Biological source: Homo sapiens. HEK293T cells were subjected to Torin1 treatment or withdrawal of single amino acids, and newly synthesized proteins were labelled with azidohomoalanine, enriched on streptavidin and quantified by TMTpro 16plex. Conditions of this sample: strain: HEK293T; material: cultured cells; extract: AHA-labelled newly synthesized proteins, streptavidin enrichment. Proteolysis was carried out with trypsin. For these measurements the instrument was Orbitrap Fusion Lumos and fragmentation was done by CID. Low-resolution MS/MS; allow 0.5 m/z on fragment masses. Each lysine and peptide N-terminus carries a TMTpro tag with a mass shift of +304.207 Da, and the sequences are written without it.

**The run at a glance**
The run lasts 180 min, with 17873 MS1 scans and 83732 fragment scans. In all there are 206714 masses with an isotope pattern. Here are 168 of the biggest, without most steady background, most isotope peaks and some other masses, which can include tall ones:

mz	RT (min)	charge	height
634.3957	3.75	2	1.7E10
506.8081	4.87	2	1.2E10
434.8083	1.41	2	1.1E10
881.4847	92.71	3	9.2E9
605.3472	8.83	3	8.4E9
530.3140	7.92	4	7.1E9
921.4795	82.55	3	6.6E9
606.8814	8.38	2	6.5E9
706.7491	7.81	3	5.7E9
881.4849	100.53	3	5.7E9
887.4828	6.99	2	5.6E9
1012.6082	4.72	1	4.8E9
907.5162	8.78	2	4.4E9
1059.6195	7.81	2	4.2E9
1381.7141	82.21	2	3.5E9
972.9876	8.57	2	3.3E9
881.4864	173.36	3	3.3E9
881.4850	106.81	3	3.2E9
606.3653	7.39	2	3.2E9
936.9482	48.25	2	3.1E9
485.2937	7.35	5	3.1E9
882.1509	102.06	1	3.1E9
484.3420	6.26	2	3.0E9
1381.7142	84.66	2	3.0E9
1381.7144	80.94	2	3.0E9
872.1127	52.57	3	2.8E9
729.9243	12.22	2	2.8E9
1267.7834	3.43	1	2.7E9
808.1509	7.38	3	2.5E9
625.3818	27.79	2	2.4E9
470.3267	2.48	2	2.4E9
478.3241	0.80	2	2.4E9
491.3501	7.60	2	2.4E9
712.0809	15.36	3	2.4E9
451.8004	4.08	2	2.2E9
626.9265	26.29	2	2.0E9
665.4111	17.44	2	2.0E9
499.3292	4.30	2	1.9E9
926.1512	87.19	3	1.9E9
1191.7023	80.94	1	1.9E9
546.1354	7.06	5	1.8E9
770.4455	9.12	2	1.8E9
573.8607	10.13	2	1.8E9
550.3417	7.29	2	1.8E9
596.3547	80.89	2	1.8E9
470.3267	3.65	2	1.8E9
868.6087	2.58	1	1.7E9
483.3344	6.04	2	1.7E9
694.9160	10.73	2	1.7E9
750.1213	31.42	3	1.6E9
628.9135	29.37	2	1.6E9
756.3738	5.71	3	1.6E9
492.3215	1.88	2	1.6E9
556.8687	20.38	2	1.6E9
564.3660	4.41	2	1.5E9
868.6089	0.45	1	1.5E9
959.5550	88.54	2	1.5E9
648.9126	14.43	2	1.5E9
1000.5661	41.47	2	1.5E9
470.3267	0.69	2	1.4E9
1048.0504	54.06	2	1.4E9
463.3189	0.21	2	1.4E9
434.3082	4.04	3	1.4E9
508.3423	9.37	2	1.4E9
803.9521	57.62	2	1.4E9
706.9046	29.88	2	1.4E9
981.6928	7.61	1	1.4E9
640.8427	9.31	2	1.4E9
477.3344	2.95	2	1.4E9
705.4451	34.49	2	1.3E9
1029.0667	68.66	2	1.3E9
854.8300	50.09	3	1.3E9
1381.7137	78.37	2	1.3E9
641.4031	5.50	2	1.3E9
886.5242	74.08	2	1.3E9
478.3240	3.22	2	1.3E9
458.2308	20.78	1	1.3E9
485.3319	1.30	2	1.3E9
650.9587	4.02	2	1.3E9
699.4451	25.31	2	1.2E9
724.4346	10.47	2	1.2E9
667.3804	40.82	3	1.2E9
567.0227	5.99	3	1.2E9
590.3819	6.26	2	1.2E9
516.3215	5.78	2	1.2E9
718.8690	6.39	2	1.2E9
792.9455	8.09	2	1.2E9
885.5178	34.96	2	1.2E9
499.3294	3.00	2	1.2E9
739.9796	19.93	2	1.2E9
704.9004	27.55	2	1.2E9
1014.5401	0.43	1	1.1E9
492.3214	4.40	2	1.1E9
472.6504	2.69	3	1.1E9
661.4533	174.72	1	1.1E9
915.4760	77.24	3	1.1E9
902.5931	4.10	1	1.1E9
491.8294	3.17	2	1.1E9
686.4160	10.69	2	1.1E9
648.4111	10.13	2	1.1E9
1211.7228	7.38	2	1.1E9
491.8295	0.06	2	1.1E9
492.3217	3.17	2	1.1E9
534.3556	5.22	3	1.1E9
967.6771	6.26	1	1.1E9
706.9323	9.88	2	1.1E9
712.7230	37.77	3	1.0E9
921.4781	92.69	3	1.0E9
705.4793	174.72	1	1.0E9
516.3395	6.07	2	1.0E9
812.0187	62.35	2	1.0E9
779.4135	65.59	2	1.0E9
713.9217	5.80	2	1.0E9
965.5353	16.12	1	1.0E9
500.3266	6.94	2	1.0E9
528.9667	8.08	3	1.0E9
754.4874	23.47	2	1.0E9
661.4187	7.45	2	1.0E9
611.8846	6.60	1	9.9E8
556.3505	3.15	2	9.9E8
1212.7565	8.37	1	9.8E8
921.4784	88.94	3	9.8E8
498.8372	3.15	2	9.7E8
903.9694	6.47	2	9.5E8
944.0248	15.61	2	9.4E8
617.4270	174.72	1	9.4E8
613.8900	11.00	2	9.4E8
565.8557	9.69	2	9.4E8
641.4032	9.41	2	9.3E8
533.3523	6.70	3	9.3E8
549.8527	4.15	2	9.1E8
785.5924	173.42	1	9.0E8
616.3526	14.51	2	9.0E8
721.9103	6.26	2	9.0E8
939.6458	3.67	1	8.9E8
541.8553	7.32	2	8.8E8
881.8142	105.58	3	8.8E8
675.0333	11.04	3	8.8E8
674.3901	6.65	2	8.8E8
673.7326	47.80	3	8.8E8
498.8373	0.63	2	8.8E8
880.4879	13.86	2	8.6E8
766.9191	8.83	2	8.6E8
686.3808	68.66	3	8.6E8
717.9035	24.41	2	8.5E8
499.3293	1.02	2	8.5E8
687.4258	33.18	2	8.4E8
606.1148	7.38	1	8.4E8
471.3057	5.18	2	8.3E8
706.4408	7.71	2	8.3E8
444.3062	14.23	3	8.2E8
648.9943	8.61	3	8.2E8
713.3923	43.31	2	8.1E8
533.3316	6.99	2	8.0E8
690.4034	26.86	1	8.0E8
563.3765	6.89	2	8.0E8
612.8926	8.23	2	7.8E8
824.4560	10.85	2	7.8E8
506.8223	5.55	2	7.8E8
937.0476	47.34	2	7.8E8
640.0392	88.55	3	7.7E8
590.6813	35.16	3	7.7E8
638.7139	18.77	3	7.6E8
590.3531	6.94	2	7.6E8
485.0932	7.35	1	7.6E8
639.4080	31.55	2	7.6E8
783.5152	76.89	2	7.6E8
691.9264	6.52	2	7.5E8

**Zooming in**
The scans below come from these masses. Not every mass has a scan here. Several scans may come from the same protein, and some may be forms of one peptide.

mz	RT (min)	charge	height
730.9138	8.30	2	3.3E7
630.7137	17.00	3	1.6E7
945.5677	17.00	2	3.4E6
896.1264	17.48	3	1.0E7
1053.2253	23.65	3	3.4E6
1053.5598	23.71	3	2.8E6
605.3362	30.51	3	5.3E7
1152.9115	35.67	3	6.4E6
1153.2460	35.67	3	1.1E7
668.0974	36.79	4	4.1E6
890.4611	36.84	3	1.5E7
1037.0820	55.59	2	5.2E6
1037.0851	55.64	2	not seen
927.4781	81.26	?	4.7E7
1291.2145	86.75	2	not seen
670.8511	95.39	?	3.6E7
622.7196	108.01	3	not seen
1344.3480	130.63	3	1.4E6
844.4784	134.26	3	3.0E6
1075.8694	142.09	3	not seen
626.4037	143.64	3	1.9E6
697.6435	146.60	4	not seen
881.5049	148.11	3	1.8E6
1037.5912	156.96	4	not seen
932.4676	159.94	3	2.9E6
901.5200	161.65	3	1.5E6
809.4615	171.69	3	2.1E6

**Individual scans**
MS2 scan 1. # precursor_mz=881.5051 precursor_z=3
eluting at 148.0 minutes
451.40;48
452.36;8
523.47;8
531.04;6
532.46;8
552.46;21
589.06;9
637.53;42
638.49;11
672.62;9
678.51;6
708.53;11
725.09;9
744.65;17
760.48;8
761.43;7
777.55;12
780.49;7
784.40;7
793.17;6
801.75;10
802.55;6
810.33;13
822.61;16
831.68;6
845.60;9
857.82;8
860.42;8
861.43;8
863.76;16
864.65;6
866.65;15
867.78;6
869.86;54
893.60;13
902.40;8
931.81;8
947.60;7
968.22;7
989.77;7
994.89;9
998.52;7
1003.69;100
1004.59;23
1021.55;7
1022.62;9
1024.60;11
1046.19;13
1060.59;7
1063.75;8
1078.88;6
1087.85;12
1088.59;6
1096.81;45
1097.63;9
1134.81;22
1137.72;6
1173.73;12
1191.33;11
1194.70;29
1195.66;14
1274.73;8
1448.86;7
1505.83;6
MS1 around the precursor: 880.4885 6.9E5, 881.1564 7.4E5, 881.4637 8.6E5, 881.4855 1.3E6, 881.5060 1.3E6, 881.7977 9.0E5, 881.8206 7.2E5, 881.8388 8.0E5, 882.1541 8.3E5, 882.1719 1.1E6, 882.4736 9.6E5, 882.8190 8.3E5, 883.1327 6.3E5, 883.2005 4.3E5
Peaks accounted for: 451.40 y1+, 552.46 y2+, 780.49 y4+, 1024.60 y6+, 1137.72 y7+, 1448.86 y10+, 725.09 y10++, 678.51 b3+, 777.55 b4+, 1063.75 b7+, 1194.70 b8+, 1505.83 b11+, 810.33 b12++, 989.77 b15++, 1046.19 b16++, 1096.81 b17++, 1274.73 b9-NH3+, 637.53 b9-H2O++, 744.65 b11-H2O++, 1087.85 b17-H2O++ or y17-NH3++, 1195.66 b8+ iso1
First choice: FLLVGQTMPTLLDEDLTK, 99%
Protein: Ubiquitin carboxyl-terminal hydrolase 24 (USP24, Q9UPU5)

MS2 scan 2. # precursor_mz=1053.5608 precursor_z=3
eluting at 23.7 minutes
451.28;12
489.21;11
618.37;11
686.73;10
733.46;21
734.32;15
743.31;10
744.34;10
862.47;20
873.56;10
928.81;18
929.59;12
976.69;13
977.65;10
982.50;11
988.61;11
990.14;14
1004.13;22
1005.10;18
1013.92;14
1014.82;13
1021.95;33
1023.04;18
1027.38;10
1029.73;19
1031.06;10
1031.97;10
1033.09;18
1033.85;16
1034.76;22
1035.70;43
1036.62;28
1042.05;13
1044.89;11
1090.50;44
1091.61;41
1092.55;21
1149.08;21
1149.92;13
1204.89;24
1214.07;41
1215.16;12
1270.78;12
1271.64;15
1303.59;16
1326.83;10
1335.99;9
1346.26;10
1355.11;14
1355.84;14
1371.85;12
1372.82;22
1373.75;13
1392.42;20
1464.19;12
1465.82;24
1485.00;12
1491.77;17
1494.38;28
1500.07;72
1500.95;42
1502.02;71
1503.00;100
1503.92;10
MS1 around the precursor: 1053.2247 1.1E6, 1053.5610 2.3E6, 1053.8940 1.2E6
Peaks accounted for: 451.28 y1+, 1270.78 y6+, 1371.85 y7+, 686.73 y7++, 1485.00 y8+, 1034.76 y13++, 1149.08 y16++, 1214.07 y17++, 1271.64 y18++, 1335.99 y19++, 1392.42 y20++, 618.37 b3+, 733.46 b4+, 862.47 b5+, 976.69 b7+, 1303.59 b10+, 988.61 b16++, 1355.11 b20++, 928.81 y11++ or y20+++, 977.65 b7+ iso1
First choice: AIEDEGGN(+0.98)PDEIEITSEGNKK, 75% or AIEDEGGNPDEIEITSEGNKK as its M+1 isotope, 15%
Deamidation and a 13C precursor both add about 1 Da.
Protein: Scaffold attachment factor B1 (SAFB, Q15424)

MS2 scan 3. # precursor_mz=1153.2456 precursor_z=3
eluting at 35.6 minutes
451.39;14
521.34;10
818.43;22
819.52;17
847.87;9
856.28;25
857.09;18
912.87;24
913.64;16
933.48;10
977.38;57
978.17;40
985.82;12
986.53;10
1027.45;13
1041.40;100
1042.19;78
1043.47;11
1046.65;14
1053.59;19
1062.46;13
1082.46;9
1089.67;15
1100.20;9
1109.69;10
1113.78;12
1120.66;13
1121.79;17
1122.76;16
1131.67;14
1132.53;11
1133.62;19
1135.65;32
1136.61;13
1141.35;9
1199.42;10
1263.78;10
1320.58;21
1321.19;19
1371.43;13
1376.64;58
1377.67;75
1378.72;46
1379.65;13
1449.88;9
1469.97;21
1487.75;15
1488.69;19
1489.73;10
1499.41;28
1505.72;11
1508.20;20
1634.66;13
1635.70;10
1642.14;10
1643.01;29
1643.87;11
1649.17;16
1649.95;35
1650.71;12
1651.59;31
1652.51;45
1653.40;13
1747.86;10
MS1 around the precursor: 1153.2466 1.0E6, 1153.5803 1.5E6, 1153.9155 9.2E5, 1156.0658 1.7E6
Peaks accounted for: 818.43 y8+, 933.48 y9+, 1062.46 y10+, 1133.62 y11+, 1377.67 y13+, 1505.72 y14+, 1634.66 y15+, 1747.86 y16+, 521.34 b2+, 856.28 b10++, 912.87 b11++, 977.38 b12++, 1041.40 b13++, 1089.67 b14++, 1320.58 b18++, 1508.20 b22++, 1131.67 b5-H2O+, 1121.79 a5+, 1371.43 y22++ or b19++, 1132.53 b5-H2O+ iso1, 1378.72 y13+ iso1, 1635.70 y15+ iso1
First choice: SEPVKEESSELEQPFAQ(+0.98)DTSSVGPDR, 65% or SEPVKEESSELEQ(+0.98)PFAQDTSSVGPDR, 30%
Same sequence; the site is what is uncertain.
Protein: Scaffold attachment factor B1 (SAFB, Q15424) (or a close relative)

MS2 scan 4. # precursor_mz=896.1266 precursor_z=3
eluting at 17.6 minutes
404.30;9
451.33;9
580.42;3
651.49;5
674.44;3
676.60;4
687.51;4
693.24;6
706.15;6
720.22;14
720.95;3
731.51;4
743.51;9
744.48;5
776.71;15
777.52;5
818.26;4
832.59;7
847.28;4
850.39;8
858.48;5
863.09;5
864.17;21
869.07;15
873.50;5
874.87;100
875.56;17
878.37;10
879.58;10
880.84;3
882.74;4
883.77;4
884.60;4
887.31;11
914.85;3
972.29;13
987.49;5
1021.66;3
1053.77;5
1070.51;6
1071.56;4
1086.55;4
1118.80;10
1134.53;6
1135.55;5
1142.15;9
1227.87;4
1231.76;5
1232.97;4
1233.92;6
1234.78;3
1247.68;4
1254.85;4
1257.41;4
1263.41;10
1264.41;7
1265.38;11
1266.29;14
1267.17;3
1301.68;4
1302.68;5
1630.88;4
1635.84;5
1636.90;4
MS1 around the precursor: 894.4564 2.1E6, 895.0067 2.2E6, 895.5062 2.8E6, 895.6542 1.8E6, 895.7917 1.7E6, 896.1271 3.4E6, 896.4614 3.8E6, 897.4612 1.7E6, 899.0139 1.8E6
Peaks accounted for: 451.33 y1+, 580.42 y2+, 743.51 y3+, 858.48 y4+, 987.49 y5+, 1134.53 y6+, 1247.68 y7+, 879.58 y11++, 1142.15 y16++, 404.30 b1+, 687.51 b4+, 1302.68 b9+, 720.22 b10++, 776.71 b11++, 850.39 b12++, 972.29 b14++, 1118.80 b16++, 744.48 y3+ iso1, 1135.55 y6+ iso1
First choice: VLAVNQEN(+0.98)EHLM(+15.99)EDYEK, 60% or VLAVNQ(+0.98)ENEHLM(+15.99)EDYEK, 15% or VLAVN(+0.98)QENEHLM(+15.99)EDYEK, 10% or something else, 15%
Same sequence; the site is what is uncertain.
Protein: Alpha-actinin-4 (ACTN4, O43707)

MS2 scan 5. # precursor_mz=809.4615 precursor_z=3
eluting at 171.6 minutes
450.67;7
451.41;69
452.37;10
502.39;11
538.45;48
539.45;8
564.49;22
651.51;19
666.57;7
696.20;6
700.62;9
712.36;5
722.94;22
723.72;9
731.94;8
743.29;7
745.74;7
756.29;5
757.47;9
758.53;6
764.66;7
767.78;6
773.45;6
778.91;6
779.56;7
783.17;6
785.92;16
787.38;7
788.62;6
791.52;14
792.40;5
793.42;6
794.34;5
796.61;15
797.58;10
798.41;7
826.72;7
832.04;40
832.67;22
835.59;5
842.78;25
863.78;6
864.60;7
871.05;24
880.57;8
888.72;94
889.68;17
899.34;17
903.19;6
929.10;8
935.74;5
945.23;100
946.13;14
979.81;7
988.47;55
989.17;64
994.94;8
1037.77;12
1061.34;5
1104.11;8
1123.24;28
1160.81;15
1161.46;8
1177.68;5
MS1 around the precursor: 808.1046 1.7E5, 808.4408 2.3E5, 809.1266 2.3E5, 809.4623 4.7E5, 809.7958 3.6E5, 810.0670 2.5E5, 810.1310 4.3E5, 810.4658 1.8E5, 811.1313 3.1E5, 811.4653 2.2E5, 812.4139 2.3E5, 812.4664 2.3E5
Peaks accounted for: 451.41 y1+, 538.45 y2+, 651.51 y3+, 764.66 y4+, 835.59 y5+, 1177.68 b7+, 731.94 b10++, 796.61 b11++, 832.04 b12++, 888.72 b13++, 945.23 b14++, 988.47 b15++, 722.94 b10-H2O++, 452.37 y1+ iso1
First choice: VDTEEWIATIEALLSK, 90%
Protein: Ubiquitin carboxyl-terminal hydrolase 24 (USP24, Q9UPU5)

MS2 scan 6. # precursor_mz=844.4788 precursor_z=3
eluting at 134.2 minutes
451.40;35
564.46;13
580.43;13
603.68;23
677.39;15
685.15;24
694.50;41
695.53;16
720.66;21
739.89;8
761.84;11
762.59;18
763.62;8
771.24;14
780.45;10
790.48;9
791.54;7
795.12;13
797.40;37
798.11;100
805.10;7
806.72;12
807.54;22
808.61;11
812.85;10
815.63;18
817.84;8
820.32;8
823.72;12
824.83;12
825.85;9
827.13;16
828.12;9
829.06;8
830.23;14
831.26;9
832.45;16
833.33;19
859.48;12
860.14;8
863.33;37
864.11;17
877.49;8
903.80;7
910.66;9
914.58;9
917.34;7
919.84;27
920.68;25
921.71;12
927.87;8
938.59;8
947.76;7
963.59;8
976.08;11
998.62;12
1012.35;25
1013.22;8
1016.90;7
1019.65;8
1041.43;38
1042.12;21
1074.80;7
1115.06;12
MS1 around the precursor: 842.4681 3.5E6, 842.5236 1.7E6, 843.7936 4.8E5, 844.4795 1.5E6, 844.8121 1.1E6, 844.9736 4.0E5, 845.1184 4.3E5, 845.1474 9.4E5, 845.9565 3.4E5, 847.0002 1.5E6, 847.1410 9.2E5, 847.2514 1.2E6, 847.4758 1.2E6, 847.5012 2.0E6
Peaks accounted for: 451.40 y1+, 580.43 y2+, 694.50 y3+, 807.54 y4+, 920.68 y5+, 963.59 y15++, 603.68 b9++, 685.15 b10++, 720.66 b11++, 771.24 b12++, 863.33 b14++, 1041.43 b17++, 1074.80 y7-H2O+, 806.72 y12++ or b13++, 695.53 y3+ iso1, 808.61 y4+ iso1, 921.71 y5+ iso1
First choice: TISAQDTLAYATALLNEK, 90%
Protein: Ubiquitin carboxyl-terminal hydrolase 24 (USP24, Q9UPU5)

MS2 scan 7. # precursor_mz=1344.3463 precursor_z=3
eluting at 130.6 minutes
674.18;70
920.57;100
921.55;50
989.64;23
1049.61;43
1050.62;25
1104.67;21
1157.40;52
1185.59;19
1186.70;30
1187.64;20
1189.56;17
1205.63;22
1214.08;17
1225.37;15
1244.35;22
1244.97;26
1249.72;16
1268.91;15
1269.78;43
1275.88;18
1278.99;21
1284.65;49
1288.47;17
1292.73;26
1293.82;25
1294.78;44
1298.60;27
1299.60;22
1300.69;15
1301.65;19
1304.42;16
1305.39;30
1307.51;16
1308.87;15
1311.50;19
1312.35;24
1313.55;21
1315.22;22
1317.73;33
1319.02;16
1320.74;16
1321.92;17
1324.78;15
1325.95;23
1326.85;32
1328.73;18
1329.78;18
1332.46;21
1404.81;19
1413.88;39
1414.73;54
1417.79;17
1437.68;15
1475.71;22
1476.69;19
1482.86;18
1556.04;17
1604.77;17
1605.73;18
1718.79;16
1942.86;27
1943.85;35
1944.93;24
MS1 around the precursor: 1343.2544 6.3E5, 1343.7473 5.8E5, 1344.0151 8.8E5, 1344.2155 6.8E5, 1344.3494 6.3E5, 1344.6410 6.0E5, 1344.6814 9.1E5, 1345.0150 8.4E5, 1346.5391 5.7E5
Peaks accounted for: 920.57 y5+, 1049.61 y6+, 1249.72 y8+, 674.18 y9++, 1475.71 y10+, 1604.77 y11+, 1225.37 y18++, 989.64 b6+, 1104.67 b7+, 1205.63 b8+, 1292.73 b9+, 1942.86 b15+, 1157.40 b18++, 1556.04 b25++, 1328.73 y9-H2O+, 921.55 y5+ iso1, 1050.62 y6+ iso1, 1293.82 b9+ iso1, 1476.69 y10+ iso1, 1605.73 y11+ iso1, 1943.85 b15+ iso1
First choice: ETINNLDTSSSDFTILQEIEEPSLEPENEK as its M+1 isotope, 55% or ETINNLDTSSSDFTILQ(+0.98)EIEEPSLEPENEK, 25% or something else, 20%
Protein: Scaffold attachment factor B1 (SAFB, Q15424), if the peptide is right

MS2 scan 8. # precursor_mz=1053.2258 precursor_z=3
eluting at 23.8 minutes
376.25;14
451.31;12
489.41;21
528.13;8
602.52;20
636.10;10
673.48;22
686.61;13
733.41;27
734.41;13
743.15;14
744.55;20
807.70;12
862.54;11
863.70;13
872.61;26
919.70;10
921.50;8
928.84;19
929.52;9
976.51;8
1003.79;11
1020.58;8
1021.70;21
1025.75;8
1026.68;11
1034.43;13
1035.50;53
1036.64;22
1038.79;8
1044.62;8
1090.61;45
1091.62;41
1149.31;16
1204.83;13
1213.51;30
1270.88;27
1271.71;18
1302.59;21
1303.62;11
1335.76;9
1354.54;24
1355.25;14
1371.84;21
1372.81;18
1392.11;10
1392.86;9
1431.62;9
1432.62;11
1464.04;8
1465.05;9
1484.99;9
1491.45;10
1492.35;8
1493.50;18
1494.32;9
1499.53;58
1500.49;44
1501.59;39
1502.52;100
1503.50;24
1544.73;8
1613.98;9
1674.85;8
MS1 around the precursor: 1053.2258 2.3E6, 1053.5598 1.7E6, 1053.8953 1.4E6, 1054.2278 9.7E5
Peaks accounted for: 451.31 y1+, 528.13 y4++, 636.10 y6++, 1371.84 y7+, 686.61 y7++, 1484.99 y8+, 743.15 y8++, 1613.98 y9+, 807.70 y9++, 928.84 y11++, 1213.51 y17++, 1392.11 y20++, 376.25 b1+, 489.41 b2+, 733.41 b4+, 862.54 b5+, 976.51 b7+, 1090.61 b8+, 1302.59 b10+, 1431.62 b11+, 1544.73 b12+, 1354.54 b20++, 1025.75 y13-H2O++, 919.70 y11-H2O++ or b6+, 1270.88 y6+ or y18++, 734.41 b4+ iso1, 1303.62 b10+ iso1, 1372.81 y7+ iso1
First choice: AIEDEGGNPDEIEITSEGNKK, 99%
Protein: Scaffold attachment factor B1 (SAFB, Q15424)

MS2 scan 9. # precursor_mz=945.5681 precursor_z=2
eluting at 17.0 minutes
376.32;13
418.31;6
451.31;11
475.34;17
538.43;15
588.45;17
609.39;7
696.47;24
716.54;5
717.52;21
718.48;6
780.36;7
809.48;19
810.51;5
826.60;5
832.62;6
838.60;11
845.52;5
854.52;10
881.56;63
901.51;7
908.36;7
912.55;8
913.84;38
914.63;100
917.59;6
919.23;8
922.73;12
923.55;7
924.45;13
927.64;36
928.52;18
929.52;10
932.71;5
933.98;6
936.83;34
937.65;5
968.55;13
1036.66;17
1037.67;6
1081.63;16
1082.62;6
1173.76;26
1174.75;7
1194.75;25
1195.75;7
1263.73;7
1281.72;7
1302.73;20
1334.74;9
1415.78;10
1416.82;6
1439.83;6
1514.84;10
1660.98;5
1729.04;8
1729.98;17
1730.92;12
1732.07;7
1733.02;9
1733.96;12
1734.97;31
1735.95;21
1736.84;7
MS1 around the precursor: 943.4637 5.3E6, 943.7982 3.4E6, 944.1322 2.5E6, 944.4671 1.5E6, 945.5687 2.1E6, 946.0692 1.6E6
Peaks accounted for: 451.31 y1+, 538.43 y2+, 609.39 y3+, 696.47 y4+, 809.48 y5+, 922.73 y6+, 1036.66 y7+, 1173.76 y8+, 1302.73 y9+, 1415.78 y10+, 1514.84 y11+, 376.32 b1+, 475.34 b2+, 588.45 b3+, 717.52 b4+, 854.52 b5+, 968.55 b6+, 1081.63 b7+, 1194.75 b8+, 1281.72 b9+, 1439.83 b11+, 1263.73 b9-H2O+, 1334.74 b10-H2O+, 826.60 a5+, 936.83 p-H2O++, 718.48 b4+ iso1, 810.51 y5+ iso1, 923.55 y6+ iso1, 1037.67 y7+ iso1, 1082.62 b7+ iso1, 1174.75 y8+ iso1, 1195.75 b8+ iso1, 1416.82 y10+ iso1
First choice: AVIEHNLLSASK, 99%
Protein: COP9 signalosome complex subunit 4 (COPS4, Q9BT78)

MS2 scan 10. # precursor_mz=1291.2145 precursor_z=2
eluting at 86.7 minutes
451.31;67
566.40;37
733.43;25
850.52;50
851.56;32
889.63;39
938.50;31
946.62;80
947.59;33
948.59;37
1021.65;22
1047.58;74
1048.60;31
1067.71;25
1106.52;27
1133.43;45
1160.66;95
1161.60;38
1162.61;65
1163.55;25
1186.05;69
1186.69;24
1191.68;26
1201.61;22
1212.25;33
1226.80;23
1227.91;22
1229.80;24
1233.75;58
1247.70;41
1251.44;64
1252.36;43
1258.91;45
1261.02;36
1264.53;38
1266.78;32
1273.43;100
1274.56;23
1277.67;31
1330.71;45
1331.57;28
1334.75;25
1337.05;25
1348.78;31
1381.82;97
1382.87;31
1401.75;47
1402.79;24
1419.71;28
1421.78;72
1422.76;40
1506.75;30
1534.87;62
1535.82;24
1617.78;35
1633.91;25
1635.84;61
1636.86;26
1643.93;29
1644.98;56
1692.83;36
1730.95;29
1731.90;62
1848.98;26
Peaks accounted for: 451.31 y1+, 566.40 y2+, 889.63 y5+, 946.62 y6+, 1162.61 y8+, 1233.75 y9+, 1334.75 y10+, 1421.78 y11+, 1534.87 y12+, 1633.91 y13+, 1848.98 y15+, 733.43 b4+, 948.59 b6+, 1047.58 b7+, 1160.66 b8+, 1247.70 b9+, 1348.78 b10+, 1419.71 b11+, 1506.75 b12+, 1635.84 b13+, 1692.83 b14+, 1229.80 b9-H2O+, 1330.71 b10-H2O+, 1401.75 b11-H2O+, 947.59 y6+ iso1, 1048.60 b7+ iso1, 1161.60 b8+ iso1, 1163.55 y8+ iso1, 1331.57 b10-H2O+ iso1, 1422.76 y11+ iso1, 1535.82 y12+ iso1, 1636.86 b13+ iso1
First choice: EEGLSQVLSTASEGPLIDK, 99%
Protein: Protein angel homolog 1 (ANGEL1, Q9UNK9)

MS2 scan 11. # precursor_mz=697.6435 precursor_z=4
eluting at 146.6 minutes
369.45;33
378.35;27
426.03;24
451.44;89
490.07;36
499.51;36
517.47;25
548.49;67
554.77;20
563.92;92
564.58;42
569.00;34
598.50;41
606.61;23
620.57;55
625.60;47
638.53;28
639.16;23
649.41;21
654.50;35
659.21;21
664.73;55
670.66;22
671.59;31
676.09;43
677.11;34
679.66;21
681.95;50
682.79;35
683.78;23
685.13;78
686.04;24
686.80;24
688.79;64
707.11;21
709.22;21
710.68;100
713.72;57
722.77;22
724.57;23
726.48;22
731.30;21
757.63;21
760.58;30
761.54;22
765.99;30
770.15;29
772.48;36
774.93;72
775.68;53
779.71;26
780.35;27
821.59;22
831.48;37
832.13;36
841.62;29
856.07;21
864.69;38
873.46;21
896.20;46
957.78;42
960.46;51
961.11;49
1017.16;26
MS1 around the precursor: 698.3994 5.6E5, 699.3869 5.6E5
Peaks accounted for: 451.44 y1+, 598.50 y2+, 726.48 y3+, 841.62 y4+, 681.95 y9++, 710.68 y10++, 774.93 y11++, 831.48 y12++, 896.20 y13++, 960.46 y14++, 1017.16 y15++, 517.47 b2+, 654.50 b3+, 378.35 b4++, 563.92 b7++, 620.57 b8++, 685.13 b9++, 713.72 b10++, 770.15 b11++
First choice: IVHTIEEIEGLISAHDQFK, 99%
Protein: Alpha-actinin-4 (ACTN4, O43707)

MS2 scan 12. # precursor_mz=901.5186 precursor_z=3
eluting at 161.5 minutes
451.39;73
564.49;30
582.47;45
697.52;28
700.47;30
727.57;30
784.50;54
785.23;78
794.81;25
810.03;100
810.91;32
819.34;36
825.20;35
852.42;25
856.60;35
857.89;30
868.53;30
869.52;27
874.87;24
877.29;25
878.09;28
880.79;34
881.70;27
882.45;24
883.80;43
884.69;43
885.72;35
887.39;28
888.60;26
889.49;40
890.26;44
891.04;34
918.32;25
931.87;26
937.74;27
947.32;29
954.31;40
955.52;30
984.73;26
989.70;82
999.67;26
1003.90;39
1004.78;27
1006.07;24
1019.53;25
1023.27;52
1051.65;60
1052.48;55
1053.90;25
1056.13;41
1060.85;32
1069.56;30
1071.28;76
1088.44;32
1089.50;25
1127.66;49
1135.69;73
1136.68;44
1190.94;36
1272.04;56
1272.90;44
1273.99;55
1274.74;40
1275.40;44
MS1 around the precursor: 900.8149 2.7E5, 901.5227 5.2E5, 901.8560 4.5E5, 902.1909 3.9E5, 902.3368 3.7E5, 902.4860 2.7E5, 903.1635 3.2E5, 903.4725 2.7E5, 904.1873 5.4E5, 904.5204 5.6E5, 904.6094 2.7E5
Peaks accounted for: 582.47 y4+, 697.52 y5+, 984.73 y14++, 1069.56 y16++, 889.49 b11++, 1003.90 b13++, 784.50 y10++ or b9++, 1135.69 y9+ or b8+
First choice: EMLGSSLIKPLLDDFLFR, 90%
Protein: Ubiquitin carboxyl-terminal hydrolase 24 (USP24, Q9UPU5)

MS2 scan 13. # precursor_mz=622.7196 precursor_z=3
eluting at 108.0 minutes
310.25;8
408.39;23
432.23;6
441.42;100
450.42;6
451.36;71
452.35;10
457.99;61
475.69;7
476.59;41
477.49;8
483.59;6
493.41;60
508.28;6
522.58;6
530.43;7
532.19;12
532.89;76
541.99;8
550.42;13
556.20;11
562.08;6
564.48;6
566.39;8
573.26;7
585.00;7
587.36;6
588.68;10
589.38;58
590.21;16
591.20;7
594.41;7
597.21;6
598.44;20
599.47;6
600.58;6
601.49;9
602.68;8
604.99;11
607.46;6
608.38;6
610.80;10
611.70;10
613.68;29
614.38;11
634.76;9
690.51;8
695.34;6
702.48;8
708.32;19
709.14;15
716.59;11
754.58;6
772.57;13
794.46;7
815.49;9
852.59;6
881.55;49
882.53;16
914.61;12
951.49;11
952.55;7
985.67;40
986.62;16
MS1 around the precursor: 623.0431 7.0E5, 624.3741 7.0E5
Peaks accounted for: 451.36 y1+, 598.44 y2+, 881.55 y4+, 441.42 y4++, 476.59 y5++, 589.38 b3+, 702.48 b4+, 815.49 b5+, 408.39 b5++, 914.61 b6+, 457.99 b6++, 985.67 b7+, 493.41 b7++, 541.99 b8++, 532.89 b8-H2O++, 452.35 y1+ iso1, 590.21 b3+ iso1, 599.47 y2+ iso1, 882.53 y4+ iso1, 986.62 b7+ iso1
First choice: QGVLLVAPWFK, 99%
Protein: Solute carrier family 23 member 2 (SLC23A2, Q9UGH3)

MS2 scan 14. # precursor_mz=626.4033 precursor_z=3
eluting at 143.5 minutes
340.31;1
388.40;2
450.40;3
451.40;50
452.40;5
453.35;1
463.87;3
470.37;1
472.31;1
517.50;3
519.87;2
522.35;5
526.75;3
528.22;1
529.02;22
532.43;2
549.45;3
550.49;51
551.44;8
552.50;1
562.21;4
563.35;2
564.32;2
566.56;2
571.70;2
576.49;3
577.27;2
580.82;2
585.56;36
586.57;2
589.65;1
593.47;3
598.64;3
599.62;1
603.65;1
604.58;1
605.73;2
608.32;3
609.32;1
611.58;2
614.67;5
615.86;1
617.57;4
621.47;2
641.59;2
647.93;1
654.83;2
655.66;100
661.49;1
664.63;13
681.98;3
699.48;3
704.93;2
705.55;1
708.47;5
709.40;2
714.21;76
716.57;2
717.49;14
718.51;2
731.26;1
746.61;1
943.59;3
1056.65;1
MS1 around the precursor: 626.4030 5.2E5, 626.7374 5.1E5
Peaks accounted for: 451.40 y1+, 550.49 y2+, 621.47 y3+, 708.47 y4+, 580.82 y8++, 517.50 b2+, 717.49 b4+, 943.59 b6+, 529.02 b7++, 585.56 b8++, 664.63 b10++, 714.21 b11++, 699.48 b4-H2O+, 655.66 b10-H2O++, 704.93 b11-H2O++, 452.40 y1+ iso1, 551.44 y2+ iso1, 709.40 y4+ iso1, 718.51 b4+ iso1
First choice: LVSIPELLSAVK, 99%
Protein: Ubiquitin carboxyl-terminal hydrolase 24 (USP24, Q9UPU5)

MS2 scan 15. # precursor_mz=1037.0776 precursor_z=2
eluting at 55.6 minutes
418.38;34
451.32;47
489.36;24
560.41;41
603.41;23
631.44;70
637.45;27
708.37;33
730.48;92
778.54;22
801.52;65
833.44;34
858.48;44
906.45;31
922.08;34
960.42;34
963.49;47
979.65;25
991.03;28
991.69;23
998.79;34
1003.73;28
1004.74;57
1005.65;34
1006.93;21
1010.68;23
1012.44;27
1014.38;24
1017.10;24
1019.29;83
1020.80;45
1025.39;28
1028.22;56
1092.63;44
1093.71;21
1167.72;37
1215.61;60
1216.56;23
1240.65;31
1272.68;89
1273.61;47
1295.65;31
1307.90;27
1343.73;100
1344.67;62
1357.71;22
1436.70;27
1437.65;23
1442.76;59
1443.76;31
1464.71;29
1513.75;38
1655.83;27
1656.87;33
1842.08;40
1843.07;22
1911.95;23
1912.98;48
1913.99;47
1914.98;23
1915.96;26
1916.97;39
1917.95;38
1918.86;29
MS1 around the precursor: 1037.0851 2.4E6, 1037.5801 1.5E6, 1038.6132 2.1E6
Peaks accounted for: 1004.74 y10+, 1215.61 y13+, 1272.68 y14+, 1343.73 y15+, 1442.76 y16+, 1513.75 y17+, 1655.83 y19+, 418.38 b1+, 489.36 b2+, 560.41 b3+, 631.44 b4+, 730.48 b5+, 801.52 b6+, 858.48 b7+, 1012.44 b9+, 1842.08 b18+, 603.41 a4+, 1028.22 p-H2O++, 1005.65 y10+ iso1, 1216.56 y13+ iso1, 1273.61 y14+ iso1, 1344.67 y15+ iso1, 1443.76 y16+ iso1, 1656.87 y19+ iso1, 1843.07 b18+ iso1
First choice: LAAAVAGPGGLSGSTLVDGR, 90%
Protein: Ubiquitin carboxyl-terminal hydrolase 24 (USP24, Q9UPU5)

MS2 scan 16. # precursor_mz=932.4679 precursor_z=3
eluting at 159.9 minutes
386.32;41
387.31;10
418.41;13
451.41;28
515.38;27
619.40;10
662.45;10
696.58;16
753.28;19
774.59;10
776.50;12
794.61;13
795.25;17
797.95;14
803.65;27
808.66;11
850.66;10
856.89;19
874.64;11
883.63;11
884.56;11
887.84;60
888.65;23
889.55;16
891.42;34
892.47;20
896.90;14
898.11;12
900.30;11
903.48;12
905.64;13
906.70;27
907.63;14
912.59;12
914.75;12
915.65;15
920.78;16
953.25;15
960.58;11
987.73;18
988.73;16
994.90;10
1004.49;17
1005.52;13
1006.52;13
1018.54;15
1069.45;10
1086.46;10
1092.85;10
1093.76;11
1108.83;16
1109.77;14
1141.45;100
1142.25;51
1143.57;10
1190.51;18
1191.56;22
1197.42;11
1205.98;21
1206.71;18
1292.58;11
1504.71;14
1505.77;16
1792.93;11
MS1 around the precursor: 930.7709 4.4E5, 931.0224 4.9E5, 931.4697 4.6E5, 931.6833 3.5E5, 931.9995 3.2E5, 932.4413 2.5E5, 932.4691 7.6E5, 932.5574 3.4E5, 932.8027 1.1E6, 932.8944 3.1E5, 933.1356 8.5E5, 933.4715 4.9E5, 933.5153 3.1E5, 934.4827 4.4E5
Peaks accounted for: 386.32 y3+, 515.38 y4+, 662.45 y5+, 776.50 y6+, 891.42 y7+, 1004.49 y8+, 1190.51 y9+, 418.41 b1+, 774.59 b5+, 905.64 b6+, 1018.54 b7+, 696.58 b10++, 1504.71 b11+, 753.28 b11++, 803.65 b12++, 896.90 b13++, 953.25 b14++, 1141.45 b17++, 1205.98 b18++, 794.61 b12-H2O++, 887.84 b13-H2O++, 387.31 y3+ iso1, 892.47 y7+ iso1, 1005.52 y8+ iso1, 1505.77 b11+ iso1
First choice: ISPATMLEDEITWLDNFEPNR, 99%
Protein: Ubiquitin carboxyl-terminal hydrolase 24 (USP24, Q9UPU5)

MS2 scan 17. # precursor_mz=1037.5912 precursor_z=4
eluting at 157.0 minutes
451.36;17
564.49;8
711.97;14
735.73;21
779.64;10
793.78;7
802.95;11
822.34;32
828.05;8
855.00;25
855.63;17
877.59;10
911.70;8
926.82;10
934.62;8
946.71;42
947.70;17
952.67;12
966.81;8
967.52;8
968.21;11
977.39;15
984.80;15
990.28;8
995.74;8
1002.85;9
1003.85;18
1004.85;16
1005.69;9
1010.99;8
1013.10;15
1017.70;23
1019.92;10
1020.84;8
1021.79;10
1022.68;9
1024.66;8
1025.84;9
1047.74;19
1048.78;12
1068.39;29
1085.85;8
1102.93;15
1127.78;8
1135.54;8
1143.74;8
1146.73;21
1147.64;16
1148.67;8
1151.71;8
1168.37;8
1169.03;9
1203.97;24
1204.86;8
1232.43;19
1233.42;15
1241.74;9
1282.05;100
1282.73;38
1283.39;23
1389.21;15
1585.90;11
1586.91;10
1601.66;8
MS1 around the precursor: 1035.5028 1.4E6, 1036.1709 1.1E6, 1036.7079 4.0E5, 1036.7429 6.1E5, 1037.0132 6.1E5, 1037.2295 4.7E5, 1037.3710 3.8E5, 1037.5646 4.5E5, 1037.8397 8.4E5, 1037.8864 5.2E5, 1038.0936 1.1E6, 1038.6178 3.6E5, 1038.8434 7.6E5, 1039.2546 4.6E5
Peaks accounted for: 451.36 y1+, 564.49 y2+, 946.71 y6+, 1047.74 y7+, 1146.73 y8+, 1585.90 y13+, 793.78 y13++, 1025.84 y30+++, 1169.03 y34+++, 967.52 b16++, 1102.93 b20++, 1168.37 b21++, 1203.97 b22++, 1232.43 b23++, 1282.05 b24++, 1601.66 b31++, 1241.74 y9-H2O+, 947.70 y6+ iso1, 1048.78 y7+ iso1, 1147.64 y8+ iso1, 1586.91 y13+ iso1
First choice: LLLADENGHVGGLNLLAAGAMAGVPAASLVTPADVIK, 90%
Protein: Electrogenic aspartate/glutamate antiporter SLC25A12, mitochondrial (SLC25A12, O75746)

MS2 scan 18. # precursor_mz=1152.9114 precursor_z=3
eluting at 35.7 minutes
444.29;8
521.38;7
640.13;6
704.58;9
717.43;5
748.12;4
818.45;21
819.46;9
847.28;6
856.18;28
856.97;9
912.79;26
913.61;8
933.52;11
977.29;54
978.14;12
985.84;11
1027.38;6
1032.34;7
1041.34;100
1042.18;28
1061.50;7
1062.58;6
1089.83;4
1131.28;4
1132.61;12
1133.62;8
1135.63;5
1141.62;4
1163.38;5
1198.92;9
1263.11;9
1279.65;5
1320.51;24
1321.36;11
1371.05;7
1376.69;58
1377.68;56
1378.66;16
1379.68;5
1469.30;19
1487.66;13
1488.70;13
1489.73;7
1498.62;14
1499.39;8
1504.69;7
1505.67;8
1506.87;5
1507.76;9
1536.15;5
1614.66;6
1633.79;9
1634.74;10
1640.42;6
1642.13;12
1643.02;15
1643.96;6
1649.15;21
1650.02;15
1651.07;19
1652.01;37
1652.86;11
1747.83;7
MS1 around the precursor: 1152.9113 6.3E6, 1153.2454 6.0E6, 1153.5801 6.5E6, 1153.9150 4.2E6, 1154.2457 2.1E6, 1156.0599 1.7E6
Peaks accounted for: 444.29 y4+, 818.45 y8+, 933.52 y9+, 1061.50 y10+, 1132.61 y11+, 1279.65 y12+, 1376.69 y13+, 1504.69 y14+, 1633.79 y15+, 521.38 b2+, 704.58 b7++, 748.12 b8++, 856.18 b10++, 912.79 b11++, 977.29 b12++, 1041.34 b13++, 1089.83 b14++, 1163.38 b15++, 1198.92 b16++, 1263.11 b17++, 1320.51 b18++, 1507.76 b22++, 1536.15 b23++, 1642.13 b25++, 1487.66 y14-NH3+, 1032.34 b13-H2O++, 819.46 y8+ iso1, 1062.58 y10+ iso1, 1133.62 y11+ iso1, 1377.68 y13+ iso1, 1488.70 y14-NH3+ iso1, 1634.74 y15+ iso1
First choice: SEPVKEESSELEQPFAQDTSSVGPDR, 99%
Protein: Scaffold attachment factor B1 (SAFB, Q15424) (or a close relative)

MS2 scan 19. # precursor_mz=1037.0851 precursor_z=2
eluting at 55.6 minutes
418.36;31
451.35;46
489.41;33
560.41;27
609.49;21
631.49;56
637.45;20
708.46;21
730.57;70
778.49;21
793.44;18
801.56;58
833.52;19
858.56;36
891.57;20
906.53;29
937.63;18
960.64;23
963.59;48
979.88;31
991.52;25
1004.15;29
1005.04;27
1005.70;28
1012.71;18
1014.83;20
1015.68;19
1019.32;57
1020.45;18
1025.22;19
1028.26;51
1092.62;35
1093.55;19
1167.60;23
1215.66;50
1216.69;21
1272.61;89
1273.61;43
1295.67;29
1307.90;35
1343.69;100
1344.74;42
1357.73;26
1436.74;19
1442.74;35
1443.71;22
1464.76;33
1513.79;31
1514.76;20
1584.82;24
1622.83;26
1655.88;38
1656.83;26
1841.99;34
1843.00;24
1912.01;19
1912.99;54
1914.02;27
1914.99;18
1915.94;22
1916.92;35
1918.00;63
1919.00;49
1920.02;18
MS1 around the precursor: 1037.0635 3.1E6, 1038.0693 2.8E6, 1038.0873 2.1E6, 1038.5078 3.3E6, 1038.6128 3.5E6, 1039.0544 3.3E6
Same precursor as scan 15 and at about the same time. The peaks in common include scan 15's b9+, b18+, y13+, y14+, y15+, y16+, y17+ and y19+.
Peaks accounted for: 891.57 y9+, 1215.66 y13+, 1272.61 y14+, 1343.69 y15+, 1442.74 y16+, 1513.79 y17+, 1584.82 y18+, 1655.88 y19+, 418.36 b1+, 489.41 b2+, 560.41 b3+, 631.49 b4+, 730.57 b5+, 801.56 b6+, 858.56 b7+, 1012.71 b9+, 1841.99 b18+, 937.63 b8-H2O+, 1028.26 p-H2O++, 1216.69 y13+ iso1, 1273.61 y14+ iso1, 1344.74 y15+ iso1, 1443.71 y16+ iso1, 1514.76 y17+ iso1, 1656.83 y19+ iso1, 1843.00 b18+ iso1
First choice: LAAAVAGPGGLSGSTLVDGR, 99%
Protein: Ubiquitin carboxyl-terminal hydrolase 24 (USP24, Q9UPU5)

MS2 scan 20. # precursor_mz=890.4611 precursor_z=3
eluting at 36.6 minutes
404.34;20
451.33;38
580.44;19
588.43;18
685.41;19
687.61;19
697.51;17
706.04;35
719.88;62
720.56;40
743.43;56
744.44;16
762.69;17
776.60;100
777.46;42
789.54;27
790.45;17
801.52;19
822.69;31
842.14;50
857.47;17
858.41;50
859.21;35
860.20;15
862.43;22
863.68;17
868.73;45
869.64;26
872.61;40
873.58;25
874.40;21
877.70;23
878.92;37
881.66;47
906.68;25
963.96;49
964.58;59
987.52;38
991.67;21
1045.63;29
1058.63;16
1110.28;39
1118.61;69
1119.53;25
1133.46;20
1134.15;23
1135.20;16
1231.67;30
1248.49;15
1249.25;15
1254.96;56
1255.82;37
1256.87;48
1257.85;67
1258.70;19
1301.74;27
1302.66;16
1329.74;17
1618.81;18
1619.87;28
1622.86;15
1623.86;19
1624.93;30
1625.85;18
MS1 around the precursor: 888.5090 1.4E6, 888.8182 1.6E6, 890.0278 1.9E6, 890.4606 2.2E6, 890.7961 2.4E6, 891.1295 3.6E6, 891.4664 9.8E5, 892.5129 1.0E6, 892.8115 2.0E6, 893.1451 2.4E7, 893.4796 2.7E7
Peaks accounted for: 451.33 y1+, 580.44 y2+, 743.43 y3+, 858.41 y4+, 987.52 y5+, 1118.61 y6+, 1231.67 y7+, 1133.46 y16++, 404.34 b1+, 588.43 b3+, 687.61 b4+, 801.52 b5+, 1058.63 b7+, 1301.74 b9+, 719.88 b10++, 776.60 b11++, 842.14 b12++, 906.68 b13++, 963.96 b14++, 1045.63 b15++, 1110.28 b16++, 744.44 y3+ iso1, 1119.53 y6+ iso1, 1302.66 b9+ iso1
First choice: VLAVNQENEHLMEDYEK, 99%
Protein: Alpha-actinin-4 (ACTN4, O43707)

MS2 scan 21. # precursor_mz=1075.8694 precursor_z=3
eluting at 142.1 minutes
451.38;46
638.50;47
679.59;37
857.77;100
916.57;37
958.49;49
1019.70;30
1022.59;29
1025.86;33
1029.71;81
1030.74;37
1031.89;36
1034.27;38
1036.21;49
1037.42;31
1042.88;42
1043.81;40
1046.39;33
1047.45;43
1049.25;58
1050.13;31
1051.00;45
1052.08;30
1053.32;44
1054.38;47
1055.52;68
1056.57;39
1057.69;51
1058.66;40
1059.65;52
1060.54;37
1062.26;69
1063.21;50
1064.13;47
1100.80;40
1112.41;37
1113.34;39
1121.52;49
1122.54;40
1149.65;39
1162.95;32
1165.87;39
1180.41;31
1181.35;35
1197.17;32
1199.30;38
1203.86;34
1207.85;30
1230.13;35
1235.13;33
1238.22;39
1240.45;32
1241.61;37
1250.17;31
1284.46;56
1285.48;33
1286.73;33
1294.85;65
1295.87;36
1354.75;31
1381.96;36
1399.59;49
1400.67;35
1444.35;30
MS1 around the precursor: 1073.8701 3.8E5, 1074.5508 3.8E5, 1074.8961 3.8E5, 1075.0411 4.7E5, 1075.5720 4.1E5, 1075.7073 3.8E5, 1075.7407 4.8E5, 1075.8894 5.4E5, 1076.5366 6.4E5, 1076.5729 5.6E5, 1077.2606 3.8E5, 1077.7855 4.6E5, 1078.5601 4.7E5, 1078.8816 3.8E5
Peaks accounted for: 958.49 y8+, 1121.52 y9+, 1284.46 y10+, 1399.59 y11+, 916.57 b6+, 1029.71 b7+, 857.77 b13++, 1053.32 b16++, 1030.74 b7+ iso1, 1122.54 y9+ iso1, 1285.48 y10+ iso1, 1400.67 y11+ iso1
First choice: VEQIAAIAQELNELDYYDSH(+15.99)NVNTR, 35% or something else, 65%
Protein: Alpha-actinin-4 (ACTN4, O43707), if the peptide is right

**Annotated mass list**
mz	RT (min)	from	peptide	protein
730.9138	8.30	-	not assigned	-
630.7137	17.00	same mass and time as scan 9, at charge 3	AVIEHNLLSASK	COPS4
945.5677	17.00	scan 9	AVIEHNLLSASK	COPS4
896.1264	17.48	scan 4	VLAVNQEN(+0.98)EHLM(+15.99)EDYEK (site uncertain)	ACTN4
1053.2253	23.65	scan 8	AIEDEGGNPDEIEITSEGNKK	SAFB
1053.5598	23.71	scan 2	AIEDEGGN(+0.98)PDEIEITSEGNKK (uncertain)	SAFB
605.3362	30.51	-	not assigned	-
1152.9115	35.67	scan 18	SEPVKEESSELEQPFAQDTSSVGPDR	SAFB (or a close relative)
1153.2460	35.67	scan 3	SEPVKEESSELEQPFAQ(+0.98)DTSSVGPDR (site uncertain)	SAFB (or a close relative)
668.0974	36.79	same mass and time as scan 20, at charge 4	VLAVNQENEHLMEDYEK	ACTN4
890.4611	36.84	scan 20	VLAVNQENEHLMEDYEK	ACTN4
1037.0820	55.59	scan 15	LAAAVAGPGGLSGSTLVDGR	USP24
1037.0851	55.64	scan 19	LAAAVAGPGGLSGSTLVDGR	USP24
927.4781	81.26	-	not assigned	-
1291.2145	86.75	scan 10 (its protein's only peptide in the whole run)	EEGLSQVLSTASEGPLIDK	ANGEL1 (rests on one peptide)
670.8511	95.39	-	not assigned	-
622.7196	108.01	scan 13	QGVLLVAPWFK	SLC23A2
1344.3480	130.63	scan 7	ETINNLDTSSSDFTILQEIEEPSLEPENEK as its M+1 isotope (uncertain)	SAFB, if the peptide is right
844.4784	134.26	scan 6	TISAQDTLAYATALLNEK	USP24
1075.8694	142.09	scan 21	VEQIAAIAQELNELDYYDSH(+15.99)NVNTR (only a guess)	ACTN4, if the peptide is right
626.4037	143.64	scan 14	LVSIPELLSAVK	USP24
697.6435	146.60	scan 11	IVHTIEEIEGLISAHDQFK	ACTN4
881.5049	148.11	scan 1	FLLVGQTMPTLLDEDLTK	USP24
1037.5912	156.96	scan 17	LLLADENGHVGGLNLLAAGAMAGVPAASLVTPADVIK	SLC25A12
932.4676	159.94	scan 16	ISPATMLEDEITWLDNFEPNR	USP24
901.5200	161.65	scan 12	EMLGSSLIKPLLDDFLFR	USP24
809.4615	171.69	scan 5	VDTEEWIATIEALLSK	USP24

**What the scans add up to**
- Scans 1, 5, 6, 12, 14, 15, 16 and 19: 7 peptides of Ubiquitin carboxyl-terminal hydrolase 24 (USP24, Q9UPU5). These scans cover residues 358-369, 682-701, 1245-1262, 1532-1552, 1585-1602, 2186-2201 and 2559-2576 of its 2620 residues.
- Scans 2, 3, 8 and 18: 2 peptides of Scaffold attachment factor B1 (SAFB, Q15424). These scans cover residues 64-84 and 227-252 of its 915 residues. 1 of the peptides could also come from a close relative. Scan 7 may belong here too.
- Scans 4, 11 and 20: 2 peptides of Alpha-actinin-4 (ACTN4, O43707). These scans cover residues 284-300 and 556-574 of its 911 residues. Scan 21 may belong here too.